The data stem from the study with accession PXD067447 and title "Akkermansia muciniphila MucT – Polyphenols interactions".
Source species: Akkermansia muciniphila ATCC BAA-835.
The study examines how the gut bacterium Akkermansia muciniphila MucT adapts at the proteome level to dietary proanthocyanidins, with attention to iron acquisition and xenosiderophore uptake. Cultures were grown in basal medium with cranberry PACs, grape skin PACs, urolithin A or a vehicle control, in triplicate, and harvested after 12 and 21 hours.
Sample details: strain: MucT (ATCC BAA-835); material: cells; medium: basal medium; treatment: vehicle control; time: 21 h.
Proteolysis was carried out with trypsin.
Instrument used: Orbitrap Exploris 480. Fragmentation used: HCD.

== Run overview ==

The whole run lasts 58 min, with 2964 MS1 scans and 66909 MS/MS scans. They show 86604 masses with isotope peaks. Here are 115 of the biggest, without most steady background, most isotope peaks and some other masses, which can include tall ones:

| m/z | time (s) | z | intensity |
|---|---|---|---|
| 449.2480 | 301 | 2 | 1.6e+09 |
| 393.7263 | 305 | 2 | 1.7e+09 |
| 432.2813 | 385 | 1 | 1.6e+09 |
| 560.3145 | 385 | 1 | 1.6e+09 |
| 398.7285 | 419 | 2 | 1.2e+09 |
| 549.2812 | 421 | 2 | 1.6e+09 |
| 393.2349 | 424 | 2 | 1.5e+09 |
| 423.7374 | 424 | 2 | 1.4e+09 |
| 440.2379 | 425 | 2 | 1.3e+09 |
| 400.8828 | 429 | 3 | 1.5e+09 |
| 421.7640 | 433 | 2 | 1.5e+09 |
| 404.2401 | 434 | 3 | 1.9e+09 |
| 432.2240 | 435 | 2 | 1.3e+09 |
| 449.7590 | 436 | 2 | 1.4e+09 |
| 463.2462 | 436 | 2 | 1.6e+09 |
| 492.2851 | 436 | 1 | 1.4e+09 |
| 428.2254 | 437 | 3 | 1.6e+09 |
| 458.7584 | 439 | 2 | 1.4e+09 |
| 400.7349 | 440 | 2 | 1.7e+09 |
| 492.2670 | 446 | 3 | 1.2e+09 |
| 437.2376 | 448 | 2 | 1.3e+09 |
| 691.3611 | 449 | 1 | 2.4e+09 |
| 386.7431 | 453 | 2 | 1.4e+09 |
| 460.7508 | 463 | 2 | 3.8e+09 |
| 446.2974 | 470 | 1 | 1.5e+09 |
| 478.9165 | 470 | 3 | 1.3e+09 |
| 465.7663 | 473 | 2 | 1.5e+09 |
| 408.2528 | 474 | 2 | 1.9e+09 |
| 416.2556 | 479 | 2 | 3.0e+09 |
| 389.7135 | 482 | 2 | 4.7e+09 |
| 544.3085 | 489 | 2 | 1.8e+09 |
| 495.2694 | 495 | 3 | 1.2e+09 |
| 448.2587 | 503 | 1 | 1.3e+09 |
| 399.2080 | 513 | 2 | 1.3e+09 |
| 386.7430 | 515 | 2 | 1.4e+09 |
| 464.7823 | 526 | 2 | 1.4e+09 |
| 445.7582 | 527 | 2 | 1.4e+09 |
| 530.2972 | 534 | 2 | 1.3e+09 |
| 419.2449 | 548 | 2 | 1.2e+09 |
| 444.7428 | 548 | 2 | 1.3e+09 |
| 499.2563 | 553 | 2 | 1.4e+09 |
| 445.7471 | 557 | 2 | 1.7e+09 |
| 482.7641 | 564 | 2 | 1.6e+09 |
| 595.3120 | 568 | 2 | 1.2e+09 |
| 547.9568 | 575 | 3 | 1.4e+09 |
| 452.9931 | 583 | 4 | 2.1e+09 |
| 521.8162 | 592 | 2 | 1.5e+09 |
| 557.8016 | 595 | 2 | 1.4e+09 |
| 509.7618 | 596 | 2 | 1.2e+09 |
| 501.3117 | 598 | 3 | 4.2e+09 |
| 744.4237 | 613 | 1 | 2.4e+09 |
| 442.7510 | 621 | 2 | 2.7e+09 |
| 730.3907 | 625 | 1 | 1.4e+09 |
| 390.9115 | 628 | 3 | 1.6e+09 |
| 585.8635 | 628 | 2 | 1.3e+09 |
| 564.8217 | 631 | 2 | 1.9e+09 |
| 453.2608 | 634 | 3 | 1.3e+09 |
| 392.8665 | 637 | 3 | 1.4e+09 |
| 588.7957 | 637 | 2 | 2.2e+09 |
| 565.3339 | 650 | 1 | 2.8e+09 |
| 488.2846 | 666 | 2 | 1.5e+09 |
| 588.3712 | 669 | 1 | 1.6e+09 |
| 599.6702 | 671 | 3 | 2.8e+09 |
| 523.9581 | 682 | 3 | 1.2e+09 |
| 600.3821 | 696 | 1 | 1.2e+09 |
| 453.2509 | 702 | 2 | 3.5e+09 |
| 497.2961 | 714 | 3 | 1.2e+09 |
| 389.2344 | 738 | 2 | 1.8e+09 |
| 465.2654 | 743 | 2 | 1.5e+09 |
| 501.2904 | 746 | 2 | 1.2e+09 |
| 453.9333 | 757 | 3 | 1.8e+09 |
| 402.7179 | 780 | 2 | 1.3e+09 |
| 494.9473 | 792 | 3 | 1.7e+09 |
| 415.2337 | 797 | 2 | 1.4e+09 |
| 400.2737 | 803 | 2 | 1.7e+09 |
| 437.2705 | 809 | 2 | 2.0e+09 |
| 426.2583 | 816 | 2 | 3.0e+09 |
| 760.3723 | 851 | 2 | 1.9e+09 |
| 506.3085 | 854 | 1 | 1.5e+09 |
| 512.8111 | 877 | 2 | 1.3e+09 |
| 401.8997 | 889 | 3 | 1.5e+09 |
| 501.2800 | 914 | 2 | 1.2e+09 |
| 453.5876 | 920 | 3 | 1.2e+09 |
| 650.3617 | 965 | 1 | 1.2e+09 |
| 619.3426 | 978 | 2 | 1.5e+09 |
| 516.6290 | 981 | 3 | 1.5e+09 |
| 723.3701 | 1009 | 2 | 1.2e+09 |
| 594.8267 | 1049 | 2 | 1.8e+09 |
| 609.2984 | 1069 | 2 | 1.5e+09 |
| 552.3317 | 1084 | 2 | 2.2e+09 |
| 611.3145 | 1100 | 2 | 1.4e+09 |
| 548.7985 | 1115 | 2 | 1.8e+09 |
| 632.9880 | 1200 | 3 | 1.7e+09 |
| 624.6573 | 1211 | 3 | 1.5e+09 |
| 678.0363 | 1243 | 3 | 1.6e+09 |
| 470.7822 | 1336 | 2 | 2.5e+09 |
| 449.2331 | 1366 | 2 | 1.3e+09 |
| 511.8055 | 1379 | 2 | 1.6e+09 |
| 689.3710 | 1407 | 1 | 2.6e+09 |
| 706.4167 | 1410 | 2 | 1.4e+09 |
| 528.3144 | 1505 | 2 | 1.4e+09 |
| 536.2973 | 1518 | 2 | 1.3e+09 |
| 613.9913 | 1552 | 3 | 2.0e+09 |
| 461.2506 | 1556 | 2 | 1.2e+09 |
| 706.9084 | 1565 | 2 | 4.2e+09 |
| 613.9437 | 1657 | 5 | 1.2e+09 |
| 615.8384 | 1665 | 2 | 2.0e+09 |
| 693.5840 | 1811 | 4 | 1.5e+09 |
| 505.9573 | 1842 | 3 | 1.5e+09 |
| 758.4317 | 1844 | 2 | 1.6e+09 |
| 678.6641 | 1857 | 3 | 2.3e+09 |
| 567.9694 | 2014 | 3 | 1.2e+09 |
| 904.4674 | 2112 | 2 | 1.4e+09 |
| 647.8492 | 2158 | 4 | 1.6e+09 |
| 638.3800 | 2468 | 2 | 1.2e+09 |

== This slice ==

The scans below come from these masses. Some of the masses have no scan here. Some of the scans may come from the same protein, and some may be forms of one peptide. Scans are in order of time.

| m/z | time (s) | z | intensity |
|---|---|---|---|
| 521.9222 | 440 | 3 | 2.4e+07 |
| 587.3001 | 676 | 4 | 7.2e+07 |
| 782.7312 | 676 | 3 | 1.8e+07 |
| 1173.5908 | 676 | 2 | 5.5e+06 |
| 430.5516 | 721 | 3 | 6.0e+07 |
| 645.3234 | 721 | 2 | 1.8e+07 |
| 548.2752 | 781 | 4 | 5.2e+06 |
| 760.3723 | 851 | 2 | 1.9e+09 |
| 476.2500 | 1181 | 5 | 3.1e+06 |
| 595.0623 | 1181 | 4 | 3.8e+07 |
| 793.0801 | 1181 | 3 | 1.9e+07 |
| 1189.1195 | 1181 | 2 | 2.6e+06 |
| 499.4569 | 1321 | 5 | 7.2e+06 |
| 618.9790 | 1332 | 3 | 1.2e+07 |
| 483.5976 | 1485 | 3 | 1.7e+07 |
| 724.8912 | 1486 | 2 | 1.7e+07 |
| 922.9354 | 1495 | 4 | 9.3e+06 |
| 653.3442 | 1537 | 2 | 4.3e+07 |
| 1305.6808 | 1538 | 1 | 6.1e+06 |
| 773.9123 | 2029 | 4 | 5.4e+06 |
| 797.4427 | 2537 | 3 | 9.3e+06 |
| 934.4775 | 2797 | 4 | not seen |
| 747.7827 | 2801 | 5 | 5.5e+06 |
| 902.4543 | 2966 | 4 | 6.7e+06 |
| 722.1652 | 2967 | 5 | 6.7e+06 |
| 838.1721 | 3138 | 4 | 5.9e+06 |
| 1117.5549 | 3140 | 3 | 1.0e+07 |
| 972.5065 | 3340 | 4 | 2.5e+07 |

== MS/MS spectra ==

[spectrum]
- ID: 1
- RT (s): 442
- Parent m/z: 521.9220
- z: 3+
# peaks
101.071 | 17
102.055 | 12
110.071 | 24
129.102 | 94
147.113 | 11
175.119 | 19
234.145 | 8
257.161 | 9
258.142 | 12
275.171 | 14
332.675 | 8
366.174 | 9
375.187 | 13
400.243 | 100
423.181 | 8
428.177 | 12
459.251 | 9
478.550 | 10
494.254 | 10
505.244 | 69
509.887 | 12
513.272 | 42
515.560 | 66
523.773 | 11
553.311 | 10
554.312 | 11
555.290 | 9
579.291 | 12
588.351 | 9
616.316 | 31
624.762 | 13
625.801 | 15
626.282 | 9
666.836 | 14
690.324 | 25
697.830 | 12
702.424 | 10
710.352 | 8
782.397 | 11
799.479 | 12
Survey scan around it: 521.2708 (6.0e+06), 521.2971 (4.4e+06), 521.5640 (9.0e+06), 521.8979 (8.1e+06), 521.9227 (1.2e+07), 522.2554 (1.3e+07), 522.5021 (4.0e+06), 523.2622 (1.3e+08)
Peak labels: y1 = 175.119, y8++ = 459.251, y9++ = 523.773, y11++ = 616.316, y12++ = 666.836, y13++ = 710.352, y10-NH3++ = 579.291, Imm-Q = 101.071, Imm-E = 102.055, Imm-H = 110.071
Proposed sequence: GSSTGQEGGTHYVKR
Estimated confidence: high
Protein: Signal peptidase I (Amuc_1465, B2UL14)

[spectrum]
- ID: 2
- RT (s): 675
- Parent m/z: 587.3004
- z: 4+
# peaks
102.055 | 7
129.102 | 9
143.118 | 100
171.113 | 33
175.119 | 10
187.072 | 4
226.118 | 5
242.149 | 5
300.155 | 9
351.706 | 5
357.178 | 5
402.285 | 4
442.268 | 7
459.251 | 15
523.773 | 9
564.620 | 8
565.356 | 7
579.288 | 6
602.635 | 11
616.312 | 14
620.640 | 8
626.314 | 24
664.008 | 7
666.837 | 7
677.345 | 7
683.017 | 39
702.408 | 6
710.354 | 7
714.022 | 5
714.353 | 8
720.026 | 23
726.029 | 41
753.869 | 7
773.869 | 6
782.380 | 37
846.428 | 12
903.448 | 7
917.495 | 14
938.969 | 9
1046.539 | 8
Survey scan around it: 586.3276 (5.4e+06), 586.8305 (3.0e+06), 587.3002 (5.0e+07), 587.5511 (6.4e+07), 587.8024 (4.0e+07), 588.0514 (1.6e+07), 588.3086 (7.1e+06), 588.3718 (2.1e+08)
Relative to scan 1, this peptide measures about 782.43 Da heavier. The peaks in common include that scan's y1, y8++, y9++, y11++, y12++ and y13++.
Peak labels: y1 = 175.119, y3 = 402.285, y5 = 702.408, y5++ = 351.706, y8 = 917.495, y8++ = 459.251, y9 = 1046.539, y9++ = 523.773, y11++ = 616.312, y12++ = 666.837, y13++ = 710.354, y14++ = 753.869, y15++ = 782.380, y16++ = 846.428, y16+++ = 564.620, y17++ = 903.448, y17+++ = 602.635, y18++ = 938.969, y18+++ = 626.314, y19+++ = 664.008, y20+++ = 683.017, y21+++ = 726.029, b2 = 171.113, b3 = 300.155, b4 = 357.178, y10-NH3++ = 579.288, y15-NH3++ = 773.869, a2 = 143.118, int. EG = 187.072, int. GIA = 242.149, Imm-E = 102.055
Proposed sequence: GIEGIANKGSSTGQEGGTHYVKR
Estimated confidence: very high
Protein: Signal peptidase I (Amuc_1465, B2UL14)

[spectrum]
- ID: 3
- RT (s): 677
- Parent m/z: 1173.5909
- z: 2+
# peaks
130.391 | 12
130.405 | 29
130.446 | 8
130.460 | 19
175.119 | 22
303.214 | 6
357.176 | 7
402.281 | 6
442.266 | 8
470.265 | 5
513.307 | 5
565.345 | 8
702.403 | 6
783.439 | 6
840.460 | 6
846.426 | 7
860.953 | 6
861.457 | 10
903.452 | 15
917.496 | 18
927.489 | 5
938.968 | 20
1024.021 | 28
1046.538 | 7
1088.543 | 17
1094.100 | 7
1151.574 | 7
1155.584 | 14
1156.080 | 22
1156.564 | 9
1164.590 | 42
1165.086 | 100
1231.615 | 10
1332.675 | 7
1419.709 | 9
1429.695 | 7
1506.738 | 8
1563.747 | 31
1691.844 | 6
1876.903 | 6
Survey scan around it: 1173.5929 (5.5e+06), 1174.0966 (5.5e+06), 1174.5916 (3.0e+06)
Same neutral mass as scan 2, at another charge and at about the same time. Shared peaks include scan 2's y1, y3, y5, y8, y9, y16++, y17++ and y18++.
Peak labels: y1 = 175.119, y2 = 303.214, y3 = 402.281, y4 = 565.345, y5 = 702.403, y8 = 917.496, y9 = 1046.538, y11 = 1231.615, y12 = 1332.675, y13 = 1419.709, y14 = 1506.738, y15 = 1563.747, y16 = 1691.844, y16++ = 846.426, y17++ = 903.452, y18 = 1876.903, y18++ = 938.968, y20++ = 1024.021, y21++ = 1088.543, b4 = 357.176, b5 = 470.265, b8 = 783.439, b9 = 840.460, b10 = 927.489, b15 = 1429.695, a5 = 442.266, precursor-H2O++ = 1164.590, precursor-NH3++ = 1165.086
Proposed sequence: GIEGIANKGSSTGQEGGTHYVKR
Estimated confidence: very high
Protein: Signal peptidase I (Amuc_1465, B2UL14)

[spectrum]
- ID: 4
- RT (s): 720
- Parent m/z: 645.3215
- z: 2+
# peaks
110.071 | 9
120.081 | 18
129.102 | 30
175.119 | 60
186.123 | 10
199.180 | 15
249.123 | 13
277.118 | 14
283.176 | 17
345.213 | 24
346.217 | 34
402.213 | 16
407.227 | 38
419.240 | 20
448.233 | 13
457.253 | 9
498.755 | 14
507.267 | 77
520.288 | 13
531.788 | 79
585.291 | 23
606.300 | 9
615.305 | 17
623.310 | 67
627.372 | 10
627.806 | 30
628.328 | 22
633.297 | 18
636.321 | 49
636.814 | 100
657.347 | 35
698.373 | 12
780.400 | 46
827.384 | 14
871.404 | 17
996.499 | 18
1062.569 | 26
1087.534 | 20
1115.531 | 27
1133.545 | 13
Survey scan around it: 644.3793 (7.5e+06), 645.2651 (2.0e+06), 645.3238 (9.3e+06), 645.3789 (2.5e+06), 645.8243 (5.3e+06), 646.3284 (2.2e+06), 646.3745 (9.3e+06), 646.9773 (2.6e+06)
Peak labels: y1 = 175.119, y3 = 419.240, y4 = 520.288, y5 = 657.347, y6++ = 407.227, y8++ = 507.267, b2 = 277.118, b5 = 633.297, b7 = 871.404, b9 = 1115.531, y3-NH3 = 402.213, y8-NH3 = 996.499, y8-NH3++ = 498.755, a2 = 249.123, a9 = 1087.534, precursor-H2O++ = 636.321, precursor-NH3++ = 636.814, Imm-H = 110.071, Imm-F = 120.081
Proposed sequence: FEAERHTPFR
Estimated confidence: very high
Protein: Signal peptidase I (Amuc_1465, B2UL14)

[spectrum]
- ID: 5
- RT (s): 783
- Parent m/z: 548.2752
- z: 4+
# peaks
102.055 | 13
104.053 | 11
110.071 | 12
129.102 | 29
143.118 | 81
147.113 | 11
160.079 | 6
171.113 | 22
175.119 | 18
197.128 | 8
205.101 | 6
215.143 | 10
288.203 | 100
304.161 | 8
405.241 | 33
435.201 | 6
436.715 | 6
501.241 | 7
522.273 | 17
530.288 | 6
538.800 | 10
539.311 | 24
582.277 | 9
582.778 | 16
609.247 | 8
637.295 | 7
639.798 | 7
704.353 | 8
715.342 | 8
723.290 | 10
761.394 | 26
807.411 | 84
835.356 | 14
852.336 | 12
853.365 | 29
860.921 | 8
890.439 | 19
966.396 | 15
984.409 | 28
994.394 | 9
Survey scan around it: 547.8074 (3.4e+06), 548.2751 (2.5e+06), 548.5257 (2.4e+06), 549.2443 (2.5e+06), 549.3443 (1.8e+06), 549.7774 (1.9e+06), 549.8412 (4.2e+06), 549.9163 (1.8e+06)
Against scan 3, the neutral mass is about 156.10 Da lighter. Moved by the same mass, divided by the ion's charge: scan 3's y2 to 147.113 (y1 here), y8 to 761.394 (y7 here), y9 to 890.439 (y8 here), y18++ to 860.921 (y17++ here).
Peak labels: y1 = 147.113, y7 = 761.394, y8 = 890.439, y17++ = 860.921, b2 = 171.113, b15++ = 715.342, y1-H2O = 129.102, y8-H2O++ = 436.715, y9-NH3++ = 501.241, a2 = 143.118, Imm-E = 102.055, Imm-H = 110.071
Proposed sequence: GIEGIANKGSSTGQEGGTHYVK
Estimated confidence: low
Protein: Signal peptidase I (Amuc_1465, B2UL14), if the peptide is right

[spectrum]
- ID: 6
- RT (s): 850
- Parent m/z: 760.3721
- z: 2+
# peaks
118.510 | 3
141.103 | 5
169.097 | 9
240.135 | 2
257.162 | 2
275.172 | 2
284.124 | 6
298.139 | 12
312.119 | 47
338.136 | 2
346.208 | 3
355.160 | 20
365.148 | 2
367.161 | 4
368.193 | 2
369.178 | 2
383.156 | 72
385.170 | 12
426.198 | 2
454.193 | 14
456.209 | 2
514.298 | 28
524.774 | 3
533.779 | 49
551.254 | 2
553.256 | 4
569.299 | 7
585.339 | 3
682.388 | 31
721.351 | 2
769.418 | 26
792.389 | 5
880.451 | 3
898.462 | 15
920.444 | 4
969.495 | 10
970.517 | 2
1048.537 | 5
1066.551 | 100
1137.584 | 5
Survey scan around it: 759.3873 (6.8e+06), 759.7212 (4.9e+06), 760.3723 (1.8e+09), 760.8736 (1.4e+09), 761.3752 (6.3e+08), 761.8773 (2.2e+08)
Peak labels: none
Proposed sequence: unassigned

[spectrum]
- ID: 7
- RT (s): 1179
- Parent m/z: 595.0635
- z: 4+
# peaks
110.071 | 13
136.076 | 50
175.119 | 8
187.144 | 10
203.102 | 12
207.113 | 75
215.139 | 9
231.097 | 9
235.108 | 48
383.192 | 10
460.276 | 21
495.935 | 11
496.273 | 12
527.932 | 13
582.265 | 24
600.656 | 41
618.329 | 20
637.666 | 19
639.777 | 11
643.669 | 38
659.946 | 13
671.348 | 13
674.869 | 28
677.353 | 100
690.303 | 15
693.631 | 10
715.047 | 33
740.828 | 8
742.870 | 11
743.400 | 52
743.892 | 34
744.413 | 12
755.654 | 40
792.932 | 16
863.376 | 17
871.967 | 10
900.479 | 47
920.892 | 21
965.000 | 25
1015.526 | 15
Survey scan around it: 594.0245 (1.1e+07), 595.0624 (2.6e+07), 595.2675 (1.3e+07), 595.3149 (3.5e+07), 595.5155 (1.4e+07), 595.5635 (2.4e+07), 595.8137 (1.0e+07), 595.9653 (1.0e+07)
Peak labels: y1 = 175.119, y7++ = 460.276, y10++ = 618.329, y11++ = 674.869, y12++ = 743.400, y12+++ = 495.935, y13++ = 792.932, y15++ = 871.967, y16++ = 900.479, y16+++ = 600.656, y17++ = 965.000, y17+++ = 643.669, y18++ = 1015.526, y18+++ = 677.353, y19+++ = 715.047, b2 = 235.108, a2 = 207.113, int. IT-CO = 187.144, int. TE-CO = 203.102, int. IT = 215.139, int. TE = 231.097, Imm-H = 110.071, Imm-Y = 136.076, y12+++ isotope = 496.273
Proposed sequence: AYITEGGTVHLSNDSKRPYLR
Estimated confidence: very high
Protein: Signal peptidase I (Amuc_1465, B2UL14)

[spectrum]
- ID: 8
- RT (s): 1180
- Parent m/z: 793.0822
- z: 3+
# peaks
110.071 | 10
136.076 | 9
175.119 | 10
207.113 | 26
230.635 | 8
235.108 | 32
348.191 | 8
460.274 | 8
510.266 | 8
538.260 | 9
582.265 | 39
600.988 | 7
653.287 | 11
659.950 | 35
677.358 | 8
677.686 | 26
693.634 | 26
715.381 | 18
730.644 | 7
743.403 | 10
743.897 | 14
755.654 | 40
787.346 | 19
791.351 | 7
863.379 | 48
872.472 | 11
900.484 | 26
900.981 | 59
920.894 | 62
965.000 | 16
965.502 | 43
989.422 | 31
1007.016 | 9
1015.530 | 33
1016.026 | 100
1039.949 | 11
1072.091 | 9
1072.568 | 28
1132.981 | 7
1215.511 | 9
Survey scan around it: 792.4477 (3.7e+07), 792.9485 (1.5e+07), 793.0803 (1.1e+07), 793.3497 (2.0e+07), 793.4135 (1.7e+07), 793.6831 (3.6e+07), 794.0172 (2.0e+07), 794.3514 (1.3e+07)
Same neutral mass as scan 7, at another charge and at about the same time. The peaks in common include scan 7's b2, y1, y7++, y12++, y16++, y17++ and y18++.
Peak labels: y1 = 175.119, y7++ = 460.274, y12++ = 743.403, y16++ = 900.484, y17++ = 965.000, y18++ = 1015.530, b2 = 235.108, b3 = 348.191, y18-NH3++ = 1007.016, a2 = 207.113, Imm-H = 110.071, Imm-Y = 136.076
Proposed sequence: AYITEGGTVHLSNDSKRPYLR
Estimated confidence: high
Protein: Signal peptidase I (Amuc_1465, B2UL14)

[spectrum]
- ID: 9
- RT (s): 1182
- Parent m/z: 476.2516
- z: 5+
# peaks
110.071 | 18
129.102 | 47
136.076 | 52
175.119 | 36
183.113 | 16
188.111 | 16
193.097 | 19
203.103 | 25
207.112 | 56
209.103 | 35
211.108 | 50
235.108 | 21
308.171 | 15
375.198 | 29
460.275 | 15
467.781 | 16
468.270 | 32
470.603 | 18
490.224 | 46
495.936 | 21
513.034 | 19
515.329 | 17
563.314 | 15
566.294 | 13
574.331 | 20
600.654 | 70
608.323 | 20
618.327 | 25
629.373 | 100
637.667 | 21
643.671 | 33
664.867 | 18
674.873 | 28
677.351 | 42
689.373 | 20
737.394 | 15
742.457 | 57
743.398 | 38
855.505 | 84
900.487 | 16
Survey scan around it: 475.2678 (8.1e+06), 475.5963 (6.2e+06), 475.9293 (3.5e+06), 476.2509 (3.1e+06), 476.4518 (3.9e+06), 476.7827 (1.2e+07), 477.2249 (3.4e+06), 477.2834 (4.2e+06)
Same neutral mass as scan 8, in a different charge state and at about the same time. Shared peaks include that scan's b2, y1, y7++, y12++ and y16++.
Peak labels: y1 = 175.119, y7++ = 460.275, y10++ = 618.327, y11++ = 674.873, y12++ = 743.398, y12+++ = 495.936, y16++ = 900.487, y16+++ = 600.654, y17+++ = 643.671, y18+++ = 677.351, b2 = 235.108, y9-NH3++ = 566.294, a2 = 207.112, Imm-H = 110.071, Imm-Y = 136.076
Proposed sequence: AYITEGGTVHLSNDSKRPYLR
Estimated confidence: high
Protein: Signal peptidase I (Amuc_1465, B2UL14)

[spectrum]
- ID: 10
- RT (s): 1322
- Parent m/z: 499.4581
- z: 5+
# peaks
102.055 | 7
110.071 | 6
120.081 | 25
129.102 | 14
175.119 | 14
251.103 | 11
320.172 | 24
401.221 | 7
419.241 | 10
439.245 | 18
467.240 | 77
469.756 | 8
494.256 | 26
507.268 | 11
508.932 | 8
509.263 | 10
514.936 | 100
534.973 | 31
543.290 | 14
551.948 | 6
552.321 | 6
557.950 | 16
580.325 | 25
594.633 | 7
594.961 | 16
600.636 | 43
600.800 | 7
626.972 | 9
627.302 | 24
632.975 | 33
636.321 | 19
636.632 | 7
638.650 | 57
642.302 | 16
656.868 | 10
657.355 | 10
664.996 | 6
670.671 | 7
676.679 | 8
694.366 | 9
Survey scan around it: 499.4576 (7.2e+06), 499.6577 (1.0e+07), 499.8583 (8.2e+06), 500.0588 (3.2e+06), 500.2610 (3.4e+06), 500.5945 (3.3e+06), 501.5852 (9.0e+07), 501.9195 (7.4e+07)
Relative to scan 4, this peptide measures about 1203.63 Da heavier. Shared peaks include scan 4's y1, y3 and y8++.
Peak labels: y1 = 175.119, y3 = 419.241, y8++ = 507.268, y12+++ = 514.936, y13+++ = 557.950, y14+++ = 600.636, y15+++ = 638.650, b2 = 320.172, b3 = 467.240, b4 = 580.325, b5 = 694.366, y10-H2O++ = 636.321, a3 = 439.245, Imm-E = 102.055, Imm-H = 110.071, Imm-F = 120.081
Proposed sequence: RYFLNQEPRFEAERHTPFR
Estimated confidence: very high
Protein: Signal peptidase I (Amuc_1465, B2UL14)

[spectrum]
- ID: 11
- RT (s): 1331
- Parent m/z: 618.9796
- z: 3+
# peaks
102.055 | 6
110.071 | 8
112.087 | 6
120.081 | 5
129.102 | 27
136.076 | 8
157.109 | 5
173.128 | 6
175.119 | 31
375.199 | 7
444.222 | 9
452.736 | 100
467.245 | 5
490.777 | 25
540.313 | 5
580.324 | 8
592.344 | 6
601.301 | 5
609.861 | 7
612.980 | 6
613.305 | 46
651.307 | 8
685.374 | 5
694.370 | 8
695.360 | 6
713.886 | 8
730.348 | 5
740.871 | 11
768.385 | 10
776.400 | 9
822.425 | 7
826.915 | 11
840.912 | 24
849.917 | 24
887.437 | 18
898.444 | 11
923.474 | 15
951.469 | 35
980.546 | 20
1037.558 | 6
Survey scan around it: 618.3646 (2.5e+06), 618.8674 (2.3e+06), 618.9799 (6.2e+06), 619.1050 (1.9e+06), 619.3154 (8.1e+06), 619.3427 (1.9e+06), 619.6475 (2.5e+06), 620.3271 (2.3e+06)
Relative to scan 10, the neutral mass is about 638.34 Da lighter. The peaks in common include that scan's b3, b4, b5 and y1.
Peak labels: y1 = 175.119, y3 = 375.199, y5 = 651.307, y7++ = 452.736, y12++ = 768.385, y13++ = 849.917, b3 = 467.245, b4 = 580.324, b5 = 694.370, b6 = 822.425, b7 = 951.469, b11++ = 740.871, b13++ = 840.912, y1-H2O = 157.109, y7-NH3 = 887.437, y7-NH3++ = 444.222, a7 = 923.474, precursor-H2O+++ = 612.980, precursor-NH3+++ = 613.305, int. PRFEAE = 730.348, Imm-E = 102.055, Imm-R-NH3 = 112.087, Imm-F = 120.081, Imm-Y = 136.076
Proposed sequence: RYFLNQEPRFEAER
Estimated confidence: very high
Protein: Signal peptidase I (Amuc_1465, B2UL14)

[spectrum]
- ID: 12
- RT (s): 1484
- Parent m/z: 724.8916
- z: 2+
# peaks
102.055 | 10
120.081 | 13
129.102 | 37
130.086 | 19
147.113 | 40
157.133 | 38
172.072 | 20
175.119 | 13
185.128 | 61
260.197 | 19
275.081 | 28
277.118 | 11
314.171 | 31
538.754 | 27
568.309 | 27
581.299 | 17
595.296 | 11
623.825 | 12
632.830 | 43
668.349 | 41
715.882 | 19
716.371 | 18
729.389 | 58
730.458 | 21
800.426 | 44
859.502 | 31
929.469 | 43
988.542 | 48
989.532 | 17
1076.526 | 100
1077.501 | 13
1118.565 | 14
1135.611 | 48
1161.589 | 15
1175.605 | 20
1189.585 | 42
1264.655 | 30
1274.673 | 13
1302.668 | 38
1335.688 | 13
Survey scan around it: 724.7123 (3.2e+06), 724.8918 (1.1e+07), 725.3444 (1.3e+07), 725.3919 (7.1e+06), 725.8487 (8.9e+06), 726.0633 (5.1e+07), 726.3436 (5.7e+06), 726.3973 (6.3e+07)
Peak labels: y1 = 147.113, y2 = 260.197, y6 = 730.458, y7 = 859.502, y8 = 988.542, y9 = 1135.611, y9++ = 568.309, y10 = 1264.655, y10++ = 632.830, y11 = 1335.688, y11++ = 668.349, b2 = 185.128, b3 = 314.171, b9++ = 538.754, b10 = 1189.585, b10++ = 595.296, b11 = 1302.668, y1-H2O = 129.102, y1-NH3 = 130.086, y10-H2O++ = 623.825, a2 = 157.133, a10 = 1161.589, a11 = 1274.673, precursor-H2O++ = 715.882, precursor-NH3++ = 716.371, int. EF = 277.118, Imm-E = 102.055, Imm-F = 120.081
Proposed sequence: LAEFEESRNLLK
Estimated confidence: very high
Protein: Signal peptidase I (Amuc_1465, B2UL14)
Likely co-fragmented peptide: NGCVFEAPVQTER/2 at m/z 725.34, with b2 = 172.072, y1 = 175.119, b3 = 275.081, y6 = 729.389, y7 = 800.426, y8 = 929.469, y10 = 1175.605

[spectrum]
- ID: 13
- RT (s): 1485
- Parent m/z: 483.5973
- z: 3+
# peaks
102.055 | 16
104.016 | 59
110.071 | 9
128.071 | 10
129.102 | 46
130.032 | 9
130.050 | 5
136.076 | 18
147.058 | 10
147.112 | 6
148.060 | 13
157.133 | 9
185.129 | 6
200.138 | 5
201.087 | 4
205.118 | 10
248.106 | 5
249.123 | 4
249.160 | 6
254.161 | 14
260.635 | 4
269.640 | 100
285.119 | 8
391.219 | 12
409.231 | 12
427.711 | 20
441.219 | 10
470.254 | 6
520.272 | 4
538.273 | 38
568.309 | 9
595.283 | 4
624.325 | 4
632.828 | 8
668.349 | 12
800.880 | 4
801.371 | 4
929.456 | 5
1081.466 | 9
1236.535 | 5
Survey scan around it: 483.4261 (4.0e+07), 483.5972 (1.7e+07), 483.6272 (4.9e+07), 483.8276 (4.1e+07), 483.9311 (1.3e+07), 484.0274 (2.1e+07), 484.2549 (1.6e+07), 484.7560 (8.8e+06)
Same neutral mass as scan 12, in a different charge state and at about the same time. Shared peaks include that scan's b2, y1, y9++, y10++ and y11++.
Peak labels: y1 = 147.112, y9++ = 568.309, y10++ = 632.828, y11++ = 668.349, b2 = 185.129, y1-H2O = 129.102, a2 = 157.133, Imm-E = 102.055
Proposed sequence: LAEFEESRNLLK
Estimated confidence: high
Protein: Signal peptidase I (Amuc_1465, B2UL14)

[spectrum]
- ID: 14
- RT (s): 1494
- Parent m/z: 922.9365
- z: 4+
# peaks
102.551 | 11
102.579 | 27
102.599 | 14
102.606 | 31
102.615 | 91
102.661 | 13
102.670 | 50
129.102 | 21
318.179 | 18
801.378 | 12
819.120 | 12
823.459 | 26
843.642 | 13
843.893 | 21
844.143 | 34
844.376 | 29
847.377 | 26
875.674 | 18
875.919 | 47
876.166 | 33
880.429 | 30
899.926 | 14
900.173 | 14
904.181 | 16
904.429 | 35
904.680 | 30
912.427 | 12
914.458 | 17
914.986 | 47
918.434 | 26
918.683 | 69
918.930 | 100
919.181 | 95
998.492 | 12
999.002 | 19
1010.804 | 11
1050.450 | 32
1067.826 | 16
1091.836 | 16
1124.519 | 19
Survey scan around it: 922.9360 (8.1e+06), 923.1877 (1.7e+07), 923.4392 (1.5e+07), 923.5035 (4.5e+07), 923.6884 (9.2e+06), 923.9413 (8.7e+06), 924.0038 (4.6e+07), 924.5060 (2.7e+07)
Peak labels: none
Proposed sequence: unidentified

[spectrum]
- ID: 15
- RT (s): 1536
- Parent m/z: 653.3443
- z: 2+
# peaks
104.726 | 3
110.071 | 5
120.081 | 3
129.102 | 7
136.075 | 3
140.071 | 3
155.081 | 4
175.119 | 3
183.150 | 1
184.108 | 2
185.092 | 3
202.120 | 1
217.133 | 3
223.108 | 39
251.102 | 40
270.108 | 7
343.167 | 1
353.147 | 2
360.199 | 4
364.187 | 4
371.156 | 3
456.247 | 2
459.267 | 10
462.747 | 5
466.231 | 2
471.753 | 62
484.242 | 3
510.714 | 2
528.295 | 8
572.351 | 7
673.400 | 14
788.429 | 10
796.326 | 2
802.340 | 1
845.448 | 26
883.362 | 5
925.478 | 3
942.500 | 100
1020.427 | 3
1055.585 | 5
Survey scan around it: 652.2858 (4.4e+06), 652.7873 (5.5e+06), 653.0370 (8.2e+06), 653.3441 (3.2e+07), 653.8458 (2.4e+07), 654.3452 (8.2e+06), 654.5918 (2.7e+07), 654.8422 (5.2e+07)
Peak labels: y1 = 175.119, y3 = 360.199, y4 = 459.267, y5 = 572.351, y6 = 673.400, y7 = 788.429, y8 = 845.448, y9 = 942.500, y9++ = 471.753, y10 = 1055.585, y10++ = 528.295, b2 = 251.102, b3 = 364.187, y9-NH3 = 925.478, y9-H2O++ = 462.747, a2 = 223.108, int. PG = 155.081, int. PGD = 270.108, int. PGDT = 371.156, int. PGDTI = 484.242, Imm-Y = 136.075
Proposed sequence: SYLPGDTIVNAR
Estimated confidence: very high
Protein: Signal peptidase I (Amuc_1465, B2UL14)

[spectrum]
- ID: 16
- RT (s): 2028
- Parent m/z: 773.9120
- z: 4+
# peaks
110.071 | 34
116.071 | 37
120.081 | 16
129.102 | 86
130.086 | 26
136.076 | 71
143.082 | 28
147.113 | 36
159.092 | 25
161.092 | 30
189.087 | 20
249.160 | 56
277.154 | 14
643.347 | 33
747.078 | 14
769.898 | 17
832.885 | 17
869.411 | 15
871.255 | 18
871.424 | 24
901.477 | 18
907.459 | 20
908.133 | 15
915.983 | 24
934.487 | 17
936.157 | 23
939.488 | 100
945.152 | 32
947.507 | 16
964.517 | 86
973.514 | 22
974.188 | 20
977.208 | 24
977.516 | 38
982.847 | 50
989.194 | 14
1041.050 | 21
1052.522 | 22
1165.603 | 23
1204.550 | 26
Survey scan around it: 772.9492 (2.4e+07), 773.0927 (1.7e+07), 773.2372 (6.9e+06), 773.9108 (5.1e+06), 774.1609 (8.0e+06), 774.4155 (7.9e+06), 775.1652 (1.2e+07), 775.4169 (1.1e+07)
Peak labels: y1 = 147.113, y15++ = 915.983, y16++ = 964.517, y16+++ = 643.347, y22+++ = 901.477, y23+++ = 939.488, y24+++ = 977.208, b2 = 277.154, b8 = 1052.522, b9 = 1165.603, b22+++ = 907.459, b23+++ = 945.152, b24+++ = 982.847, y1-H2O = 129.102, y1-NH3 = 130.086, a2 = 249.160, Imm-F = 120.081, Imm-Y = 136.076
Proposed sequence: YINYNRDLLPPERLAEFEESRNLLK
Estimated confidence: high
Protein: Signal peptidase I (Amuc_1465, B2UL14)

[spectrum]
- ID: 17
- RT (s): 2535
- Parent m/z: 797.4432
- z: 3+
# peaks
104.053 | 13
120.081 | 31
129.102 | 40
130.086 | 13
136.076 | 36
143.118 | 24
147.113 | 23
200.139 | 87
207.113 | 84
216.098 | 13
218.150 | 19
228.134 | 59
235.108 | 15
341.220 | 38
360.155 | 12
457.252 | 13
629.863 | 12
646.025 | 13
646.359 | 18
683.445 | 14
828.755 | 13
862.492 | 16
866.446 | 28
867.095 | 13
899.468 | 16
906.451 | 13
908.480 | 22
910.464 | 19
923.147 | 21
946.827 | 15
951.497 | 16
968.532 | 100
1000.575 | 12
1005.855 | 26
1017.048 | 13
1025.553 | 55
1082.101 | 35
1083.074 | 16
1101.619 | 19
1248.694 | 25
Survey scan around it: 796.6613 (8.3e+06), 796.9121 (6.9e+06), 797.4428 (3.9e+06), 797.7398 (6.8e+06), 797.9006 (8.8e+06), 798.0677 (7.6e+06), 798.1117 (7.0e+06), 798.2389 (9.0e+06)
Peak labels: y1 = 147.113, y2 = 218.150, y18++ = 1025.553, y19++ = 1082.101, b2 = 228.134, b3 = 341.220, y1-H2O = 129.102, y1-NH3 = 130.086, y18-NH3++ = 1017.048, a2 = 200.139, Imm-Y = 136.076
Proposed sequence: NLLKTALYRGDRQQAETITAK
Estimated confidence: low
Protein: Signal peptidase I (Amuc_1465, B2UL14), if the peptide is right

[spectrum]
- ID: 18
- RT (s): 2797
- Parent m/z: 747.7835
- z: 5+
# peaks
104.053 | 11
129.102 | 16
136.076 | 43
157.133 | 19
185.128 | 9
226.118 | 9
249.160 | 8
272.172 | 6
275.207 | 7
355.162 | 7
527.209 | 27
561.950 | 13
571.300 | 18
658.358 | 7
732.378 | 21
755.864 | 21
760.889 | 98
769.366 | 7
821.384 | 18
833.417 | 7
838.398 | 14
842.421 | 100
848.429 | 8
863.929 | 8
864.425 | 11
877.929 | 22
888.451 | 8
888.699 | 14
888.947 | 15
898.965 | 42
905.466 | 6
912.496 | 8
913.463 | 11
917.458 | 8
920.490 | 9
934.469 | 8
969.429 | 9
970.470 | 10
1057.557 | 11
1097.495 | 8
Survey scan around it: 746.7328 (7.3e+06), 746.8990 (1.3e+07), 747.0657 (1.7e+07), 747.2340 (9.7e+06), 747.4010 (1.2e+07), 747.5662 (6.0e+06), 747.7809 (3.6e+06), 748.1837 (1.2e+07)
Peak labels: y2 = 275.207, y9 = 1057.557, y13++ = 732.378, y14++ = 760.889, y15++ = 842.421, y15+++ = 561.950, y16++ = 898.965, b2 = 185.128, y1-H2O = 129.102, y15-H2O++ = 833.417, a2 = 157.133, precursor++++ = 934.469, int. PQ = 226.118, int. PQE = 355.162, int. PQEGD = 527.209, Imm-M = 104.053, Imm-Y = 136.076
Proposed sequence: ALPQEGDPTLMQKIGDMILYGGSYVHETASKEKK
Estimated confidence: low
Protein: Signal peptidase I (Amuc_1465, B2UL14), if the peptide is right

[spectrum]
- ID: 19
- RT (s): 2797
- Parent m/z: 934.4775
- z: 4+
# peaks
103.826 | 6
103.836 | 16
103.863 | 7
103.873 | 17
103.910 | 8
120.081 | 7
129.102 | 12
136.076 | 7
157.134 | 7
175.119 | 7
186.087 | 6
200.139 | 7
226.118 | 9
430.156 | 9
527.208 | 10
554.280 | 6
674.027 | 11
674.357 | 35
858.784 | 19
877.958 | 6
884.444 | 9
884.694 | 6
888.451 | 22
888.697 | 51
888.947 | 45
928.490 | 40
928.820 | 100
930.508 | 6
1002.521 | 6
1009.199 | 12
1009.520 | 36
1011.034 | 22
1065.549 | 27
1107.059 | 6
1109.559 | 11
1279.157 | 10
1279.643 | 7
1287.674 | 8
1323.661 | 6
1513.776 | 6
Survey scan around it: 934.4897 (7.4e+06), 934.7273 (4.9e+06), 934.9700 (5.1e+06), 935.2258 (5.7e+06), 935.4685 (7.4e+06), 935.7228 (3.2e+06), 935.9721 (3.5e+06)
Peak labels: y20++ = 1107.059, y32++++ = 888.451, y1-H2O = 129.102, a2 = 157.134, Imm-Y = 136.076, y32++++ isotope = 888.697, y32++++ 2nd isotope = 888.947
Proposed sequence: ALPQEGDPTLMQKIGDMILYGGSYVHETASKEKK
Estimated confidence: low
Protein: Signal peptidase I (Amuc_1465, B2UL14), if the peptide is right

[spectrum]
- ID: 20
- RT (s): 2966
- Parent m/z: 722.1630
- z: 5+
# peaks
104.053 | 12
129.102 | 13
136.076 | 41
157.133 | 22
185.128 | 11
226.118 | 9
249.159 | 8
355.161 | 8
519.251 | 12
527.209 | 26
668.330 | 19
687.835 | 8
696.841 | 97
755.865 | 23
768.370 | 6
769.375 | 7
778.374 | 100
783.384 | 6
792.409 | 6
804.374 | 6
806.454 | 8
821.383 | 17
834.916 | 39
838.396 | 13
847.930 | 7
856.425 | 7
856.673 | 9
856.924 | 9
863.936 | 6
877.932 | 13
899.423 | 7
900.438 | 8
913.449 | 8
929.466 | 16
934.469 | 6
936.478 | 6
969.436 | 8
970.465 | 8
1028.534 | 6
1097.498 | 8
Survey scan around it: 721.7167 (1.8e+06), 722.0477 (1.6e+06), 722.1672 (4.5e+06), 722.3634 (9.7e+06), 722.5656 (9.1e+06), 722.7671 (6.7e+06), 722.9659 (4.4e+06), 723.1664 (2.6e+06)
Peak labels: y7 = 792.409, y8 = 929.466, y9 = 1028.534, y12++ = 668.330, y13++ = 696.841, y14++ = 778.374, y14+++ = 519.251, y15++ = 834.916, b2 = 185.128, b16++ = 847.930, b17++ = 913.449, y1-H2O = 129.102, y13-H2O++ = 687.835, y14-H2O++ = 769.375, a2 = 157.133, int. PQ = 226.118, int. PQE = 355.161, int. PQEGD = 527.209, Imm-M = 104.053, Imm-Y = 136.076
Proposed sequence: ALPQEGDPTLMQKIGDMILYGGSYVHETASKEK
Estimated confidence: high
Protein: Signal peptidase I (Amuc_1465, B2UL14)

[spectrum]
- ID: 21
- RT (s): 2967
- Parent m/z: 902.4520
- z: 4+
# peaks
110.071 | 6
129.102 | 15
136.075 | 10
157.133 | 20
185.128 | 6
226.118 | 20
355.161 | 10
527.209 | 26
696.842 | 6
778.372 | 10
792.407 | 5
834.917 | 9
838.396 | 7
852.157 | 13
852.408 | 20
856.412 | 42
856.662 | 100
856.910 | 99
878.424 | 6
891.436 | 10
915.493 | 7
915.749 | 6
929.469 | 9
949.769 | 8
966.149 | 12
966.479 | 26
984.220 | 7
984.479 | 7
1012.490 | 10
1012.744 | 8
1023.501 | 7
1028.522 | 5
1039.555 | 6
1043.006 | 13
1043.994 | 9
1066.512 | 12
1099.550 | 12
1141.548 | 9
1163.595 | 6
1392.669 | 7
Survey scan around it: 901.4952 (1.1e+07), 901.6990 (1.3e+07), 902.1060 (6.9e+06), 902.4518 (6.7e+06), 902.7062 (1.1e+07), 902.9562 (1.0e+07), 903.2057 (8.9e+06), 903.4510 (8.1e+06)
The same neutral mass as scan 20, in a different charge state and at about the same time. Shared peaks include scan 20's b2, y7, y8, y9, y13++, y14++ and y15++.
Peak labels: y7 = 792.407, y8 = 929.469, y9 = 1028.522, y13 = 1392.669, y13++ = 696.842, y14++ = 778.372, y15++ = 834.917, y19++ = 1043.006, y20++ = 1099.550, y21++ = 1163.595, y26+++ = 966.149, y28+++ = 1023.501, y29+++ = 1066.512, y31+++ = 1141.548, b2 = 185.128, y1-H2O = 129.102, b9-H2O = 891.436, a2 = 157.133, int. PQE = 355.161, int. PQEGD = 527.209, Imm-H = 110.071, Imm-Y = 136.075, y26+++ isotope = 966.479
Proposed sequence: ALPQEGDPTLMQKIGDMILYGGSYVHETASKEK
Estimated confidence: high
Protein: Signal peptidase I (Amuc_1465, B2UL14)

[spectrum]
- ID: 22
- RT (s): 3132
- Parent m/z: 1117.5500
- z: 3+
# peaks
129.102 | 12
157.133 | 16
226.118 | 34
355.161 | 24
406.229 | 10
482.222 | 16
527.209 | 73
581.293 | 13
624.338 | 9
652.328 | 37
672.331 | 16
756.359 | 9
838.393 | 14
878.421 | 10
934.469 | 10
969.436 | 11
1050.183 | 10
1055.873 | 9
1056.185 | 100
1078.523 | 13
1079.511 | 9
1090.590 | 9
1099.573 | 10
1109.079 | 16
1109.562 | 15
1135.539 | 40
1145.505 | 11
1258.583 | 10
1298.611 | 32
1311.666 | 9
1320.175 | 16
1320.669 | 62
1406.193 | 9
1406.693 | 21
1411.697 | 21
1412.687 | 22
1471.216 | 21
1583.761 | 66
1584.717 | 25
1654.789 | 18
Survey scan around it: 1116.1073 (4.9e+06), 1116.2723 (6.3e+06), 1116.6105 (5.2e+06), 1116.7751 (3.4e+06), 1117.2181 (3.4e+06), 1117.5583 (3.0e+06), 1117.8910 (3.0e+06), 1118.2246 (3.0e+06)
Peak labels: y4 = 406.229, y6 = 672.331, y8 = 934.469, y10 = 1078.523, y11 = 1135.539, y12 = 1298.611, y13 = 1411.697, y24++ = 1320.669, y26++ = 1406.693, y27++ = 1471.216, y29++ = 1583.761, y29+++ = 1056.185, y1-H2O = 129.102, y24-H2O++ = 1311.666, b20-H2O++ = 1099.573, a2 = 157.133, int. PQE = 355.161
Proposed sequence: ALPQEGDPTLMQ[Deamidated]KIGDMILYGGSYVHETASK
Estimated confidence: moderate
Protein: Signal peptidase I (Amuc_1465, B2UL14), if the peptide is right

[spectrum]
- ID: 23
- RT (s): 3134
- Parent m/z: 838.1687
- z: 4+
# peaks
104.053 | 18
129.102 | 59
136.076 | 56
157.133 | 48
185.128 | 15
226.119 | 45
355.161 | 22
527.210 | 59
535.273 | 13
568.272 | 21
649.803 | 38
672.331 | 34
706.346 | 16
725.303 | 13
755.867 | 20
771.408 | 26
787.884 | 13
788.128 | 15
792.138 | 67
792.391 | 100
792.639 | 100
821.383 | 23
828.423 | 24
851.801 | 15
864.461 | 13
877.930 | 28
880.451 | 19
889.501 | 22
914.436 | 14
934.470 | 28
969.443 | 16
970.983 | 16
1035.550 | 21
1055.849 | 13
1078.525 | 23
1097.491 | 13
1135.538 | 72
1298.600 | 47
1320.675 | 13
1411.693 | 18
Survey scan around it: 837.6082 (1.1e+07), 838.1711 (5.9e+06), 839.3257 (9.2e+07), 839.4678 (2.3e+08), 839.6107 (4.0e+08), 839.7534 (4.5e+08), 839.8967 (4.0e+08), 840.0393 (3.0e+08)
Compared with scan 20, this peptide measures about 257.13 Da lighter. Shared peaks include scan 20's b2. Shifted by that mass, divided by the ion's charge: scan 20's y7 to 535.273 (y5 here), y8 to 672.331 (y6 here), y9 to 771.408 (y7 here), y13++ to 568.272 (y11++ here), y14++ to 649.803 (y12++ here).
Peak labels: y5 = 535.273, y6 = 672.331, y7 = 771.408, y8 = 934.470, y10 = 1078.525, y11 = 1135.538, y11++ = 568.272, y12 = 1298.600, y12++ = 649.803, y13 = 1411.693, y13++ = 706.346, y15++ = 828.423, y17++ = 914.436, y18++ = 970.983, y24+++ = 880.451, y29+++ = 1055.849, y29++++ = 792.138, b2 = 185.128, y1-H2O = 129.102, a2 = 157.133, int. PQ = 226.119, int. PQE = 355.161, int. PQEGD = 527.210, Imm-M = 104.053, Imm-Y = 136.076, y29++++ isotope = 792.391, y29++++ 2nd isotope = 792.639
Proposed sequence: ALPQEGDPTLMQKIGDMILYGGSYVHETASK
Estimated confidence: high
Protein: Signal peptidase I (Amuc_1465, B2UL14)

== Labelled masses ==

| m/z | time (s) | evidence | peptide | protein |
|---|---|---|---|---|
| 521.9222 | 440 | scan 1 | GSSTGQEGGTHYVKR | Signal peptidase I (B2UL14) |
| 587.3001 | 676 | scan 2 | GIEGIANKGSSTGQEGGTHYVKR | Signal peptidase I (B2UL14) |
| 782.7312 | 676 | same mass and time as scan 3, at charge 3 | GIEGIANKGSSTGQEGGTHYVKR | Signal peptidase I (B2UL14) |
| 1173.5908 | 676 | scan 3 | GIEGIANKGSSTGQEGGTHYVKR | Signal peptidase I (B2UL14) |
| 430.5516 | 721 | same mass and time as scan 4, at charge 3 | FEAERHTPFR | Signal peptidase I (B2UL14) |
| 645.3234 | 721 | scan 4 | FEAERHTPFR | Signal peptidase I (B2UL14) |
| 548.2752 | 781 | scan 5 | GIEGIANKGSSTGQEGGTHYVK (uncertain) | Signal peptidase I (B2UL14), if the peptide is right |
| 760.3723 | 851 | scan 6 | unlabelled | - |
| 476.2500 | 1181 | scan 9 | AYITEGGTVHLSNDSKRPYLR | Signal peptidase I (B2UL14) |
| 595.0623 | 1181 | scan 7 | AYITEGGTVHLSNDSKRPYLR | Signal peptidase I (B2UL14) |
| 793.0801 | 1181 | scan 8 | AYITEGGTVHLSNDSKRPYLR | Signal peptidase I (B2UL14) |
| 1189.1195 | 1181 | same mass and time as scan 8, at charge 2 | AYITEGGTVHLSNDSKRPYLR | Signal peptidase I (B2UL14) |
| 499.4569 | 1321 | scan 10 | RYFLNQEPRFEAERHTPFR | Signal peptidase I (B2UL14) |
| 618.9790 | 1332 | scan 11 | RYFLNQEPRFEAER | Signal peptidase I (B2UL14) |
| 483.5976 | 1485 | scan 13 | LAEFEESRNLLK | Signal peptidase I (B2UL14) |
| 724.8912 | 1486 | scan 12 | LAEFEESRNLLK | Signal peptidase I (B2UL14) |
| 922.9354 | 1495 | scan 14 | unlabelled | - |
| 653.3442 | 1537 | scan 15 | SYLPGDTIVNAR | Signal peptidase I (B2UL14) |
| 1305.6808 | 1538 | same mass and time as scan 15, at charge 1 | SYLPGDTIVNAR | Signal peptidase I (B2UL14) |
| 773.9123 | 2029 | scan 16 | YINYNRDLLPPERLAEFEESRNLLK | Signal peptidase I (B2UL14) |
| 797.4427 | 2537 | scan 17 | NLLKTALYRGDRQQAETITAK (uncertain) | Signal peptidase I (B2UL14), if the peptide is right |
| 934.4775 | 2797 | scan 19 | ALPQEGDPTLMQKIGDMILYGGSYVHETASKEKK (uncertain) | Signal peptidase I (B2UL14), if the peptide is right |
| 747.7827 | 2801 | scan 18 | ALPQEGDPTLMQKIGDMILYGGSYVHETASKEKK (uncertain) | Signal peptidase I (B2UL14), if the peptide is right |
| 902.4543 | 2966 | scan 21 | ALPQEGDPTLMQKIGDMILYGGSYVHETASKEK | Signal peptidase I (B2UL14) |
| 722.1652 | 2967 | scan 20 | ALPQEGDPTLMQKIGDMILYGGSYVHETASKEK | Signal peptidase I (B2UL14) |
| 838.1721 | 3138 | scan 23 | ALPQEGDPTLMQKIGDMILYGGSYVHETASK | Signal peptidase I (B2UL14) |
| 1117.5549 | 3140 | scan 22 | ALPQEGDPTLMQ[Deamidated]KIGDMILYGGSYVHETASK (uncertain) | Signal peptidase I (B2UL14), if the peptide is right |
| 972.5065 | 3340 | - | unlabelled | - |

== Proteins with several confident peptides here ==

- Scans 1, 2, 3, 4, 7, 8, 9, 10, 11, 12, 13, 15, 16, 20, 21 and 23: 11 peptides of Signal peptidase I (Amuc_1465, B2UL14). These scans cover residues 56-80, 154-186, 224-254, 285-307 and 364-384 of its 431 residues. Scans 5, 17, 18, 19 and 22 may belong here too.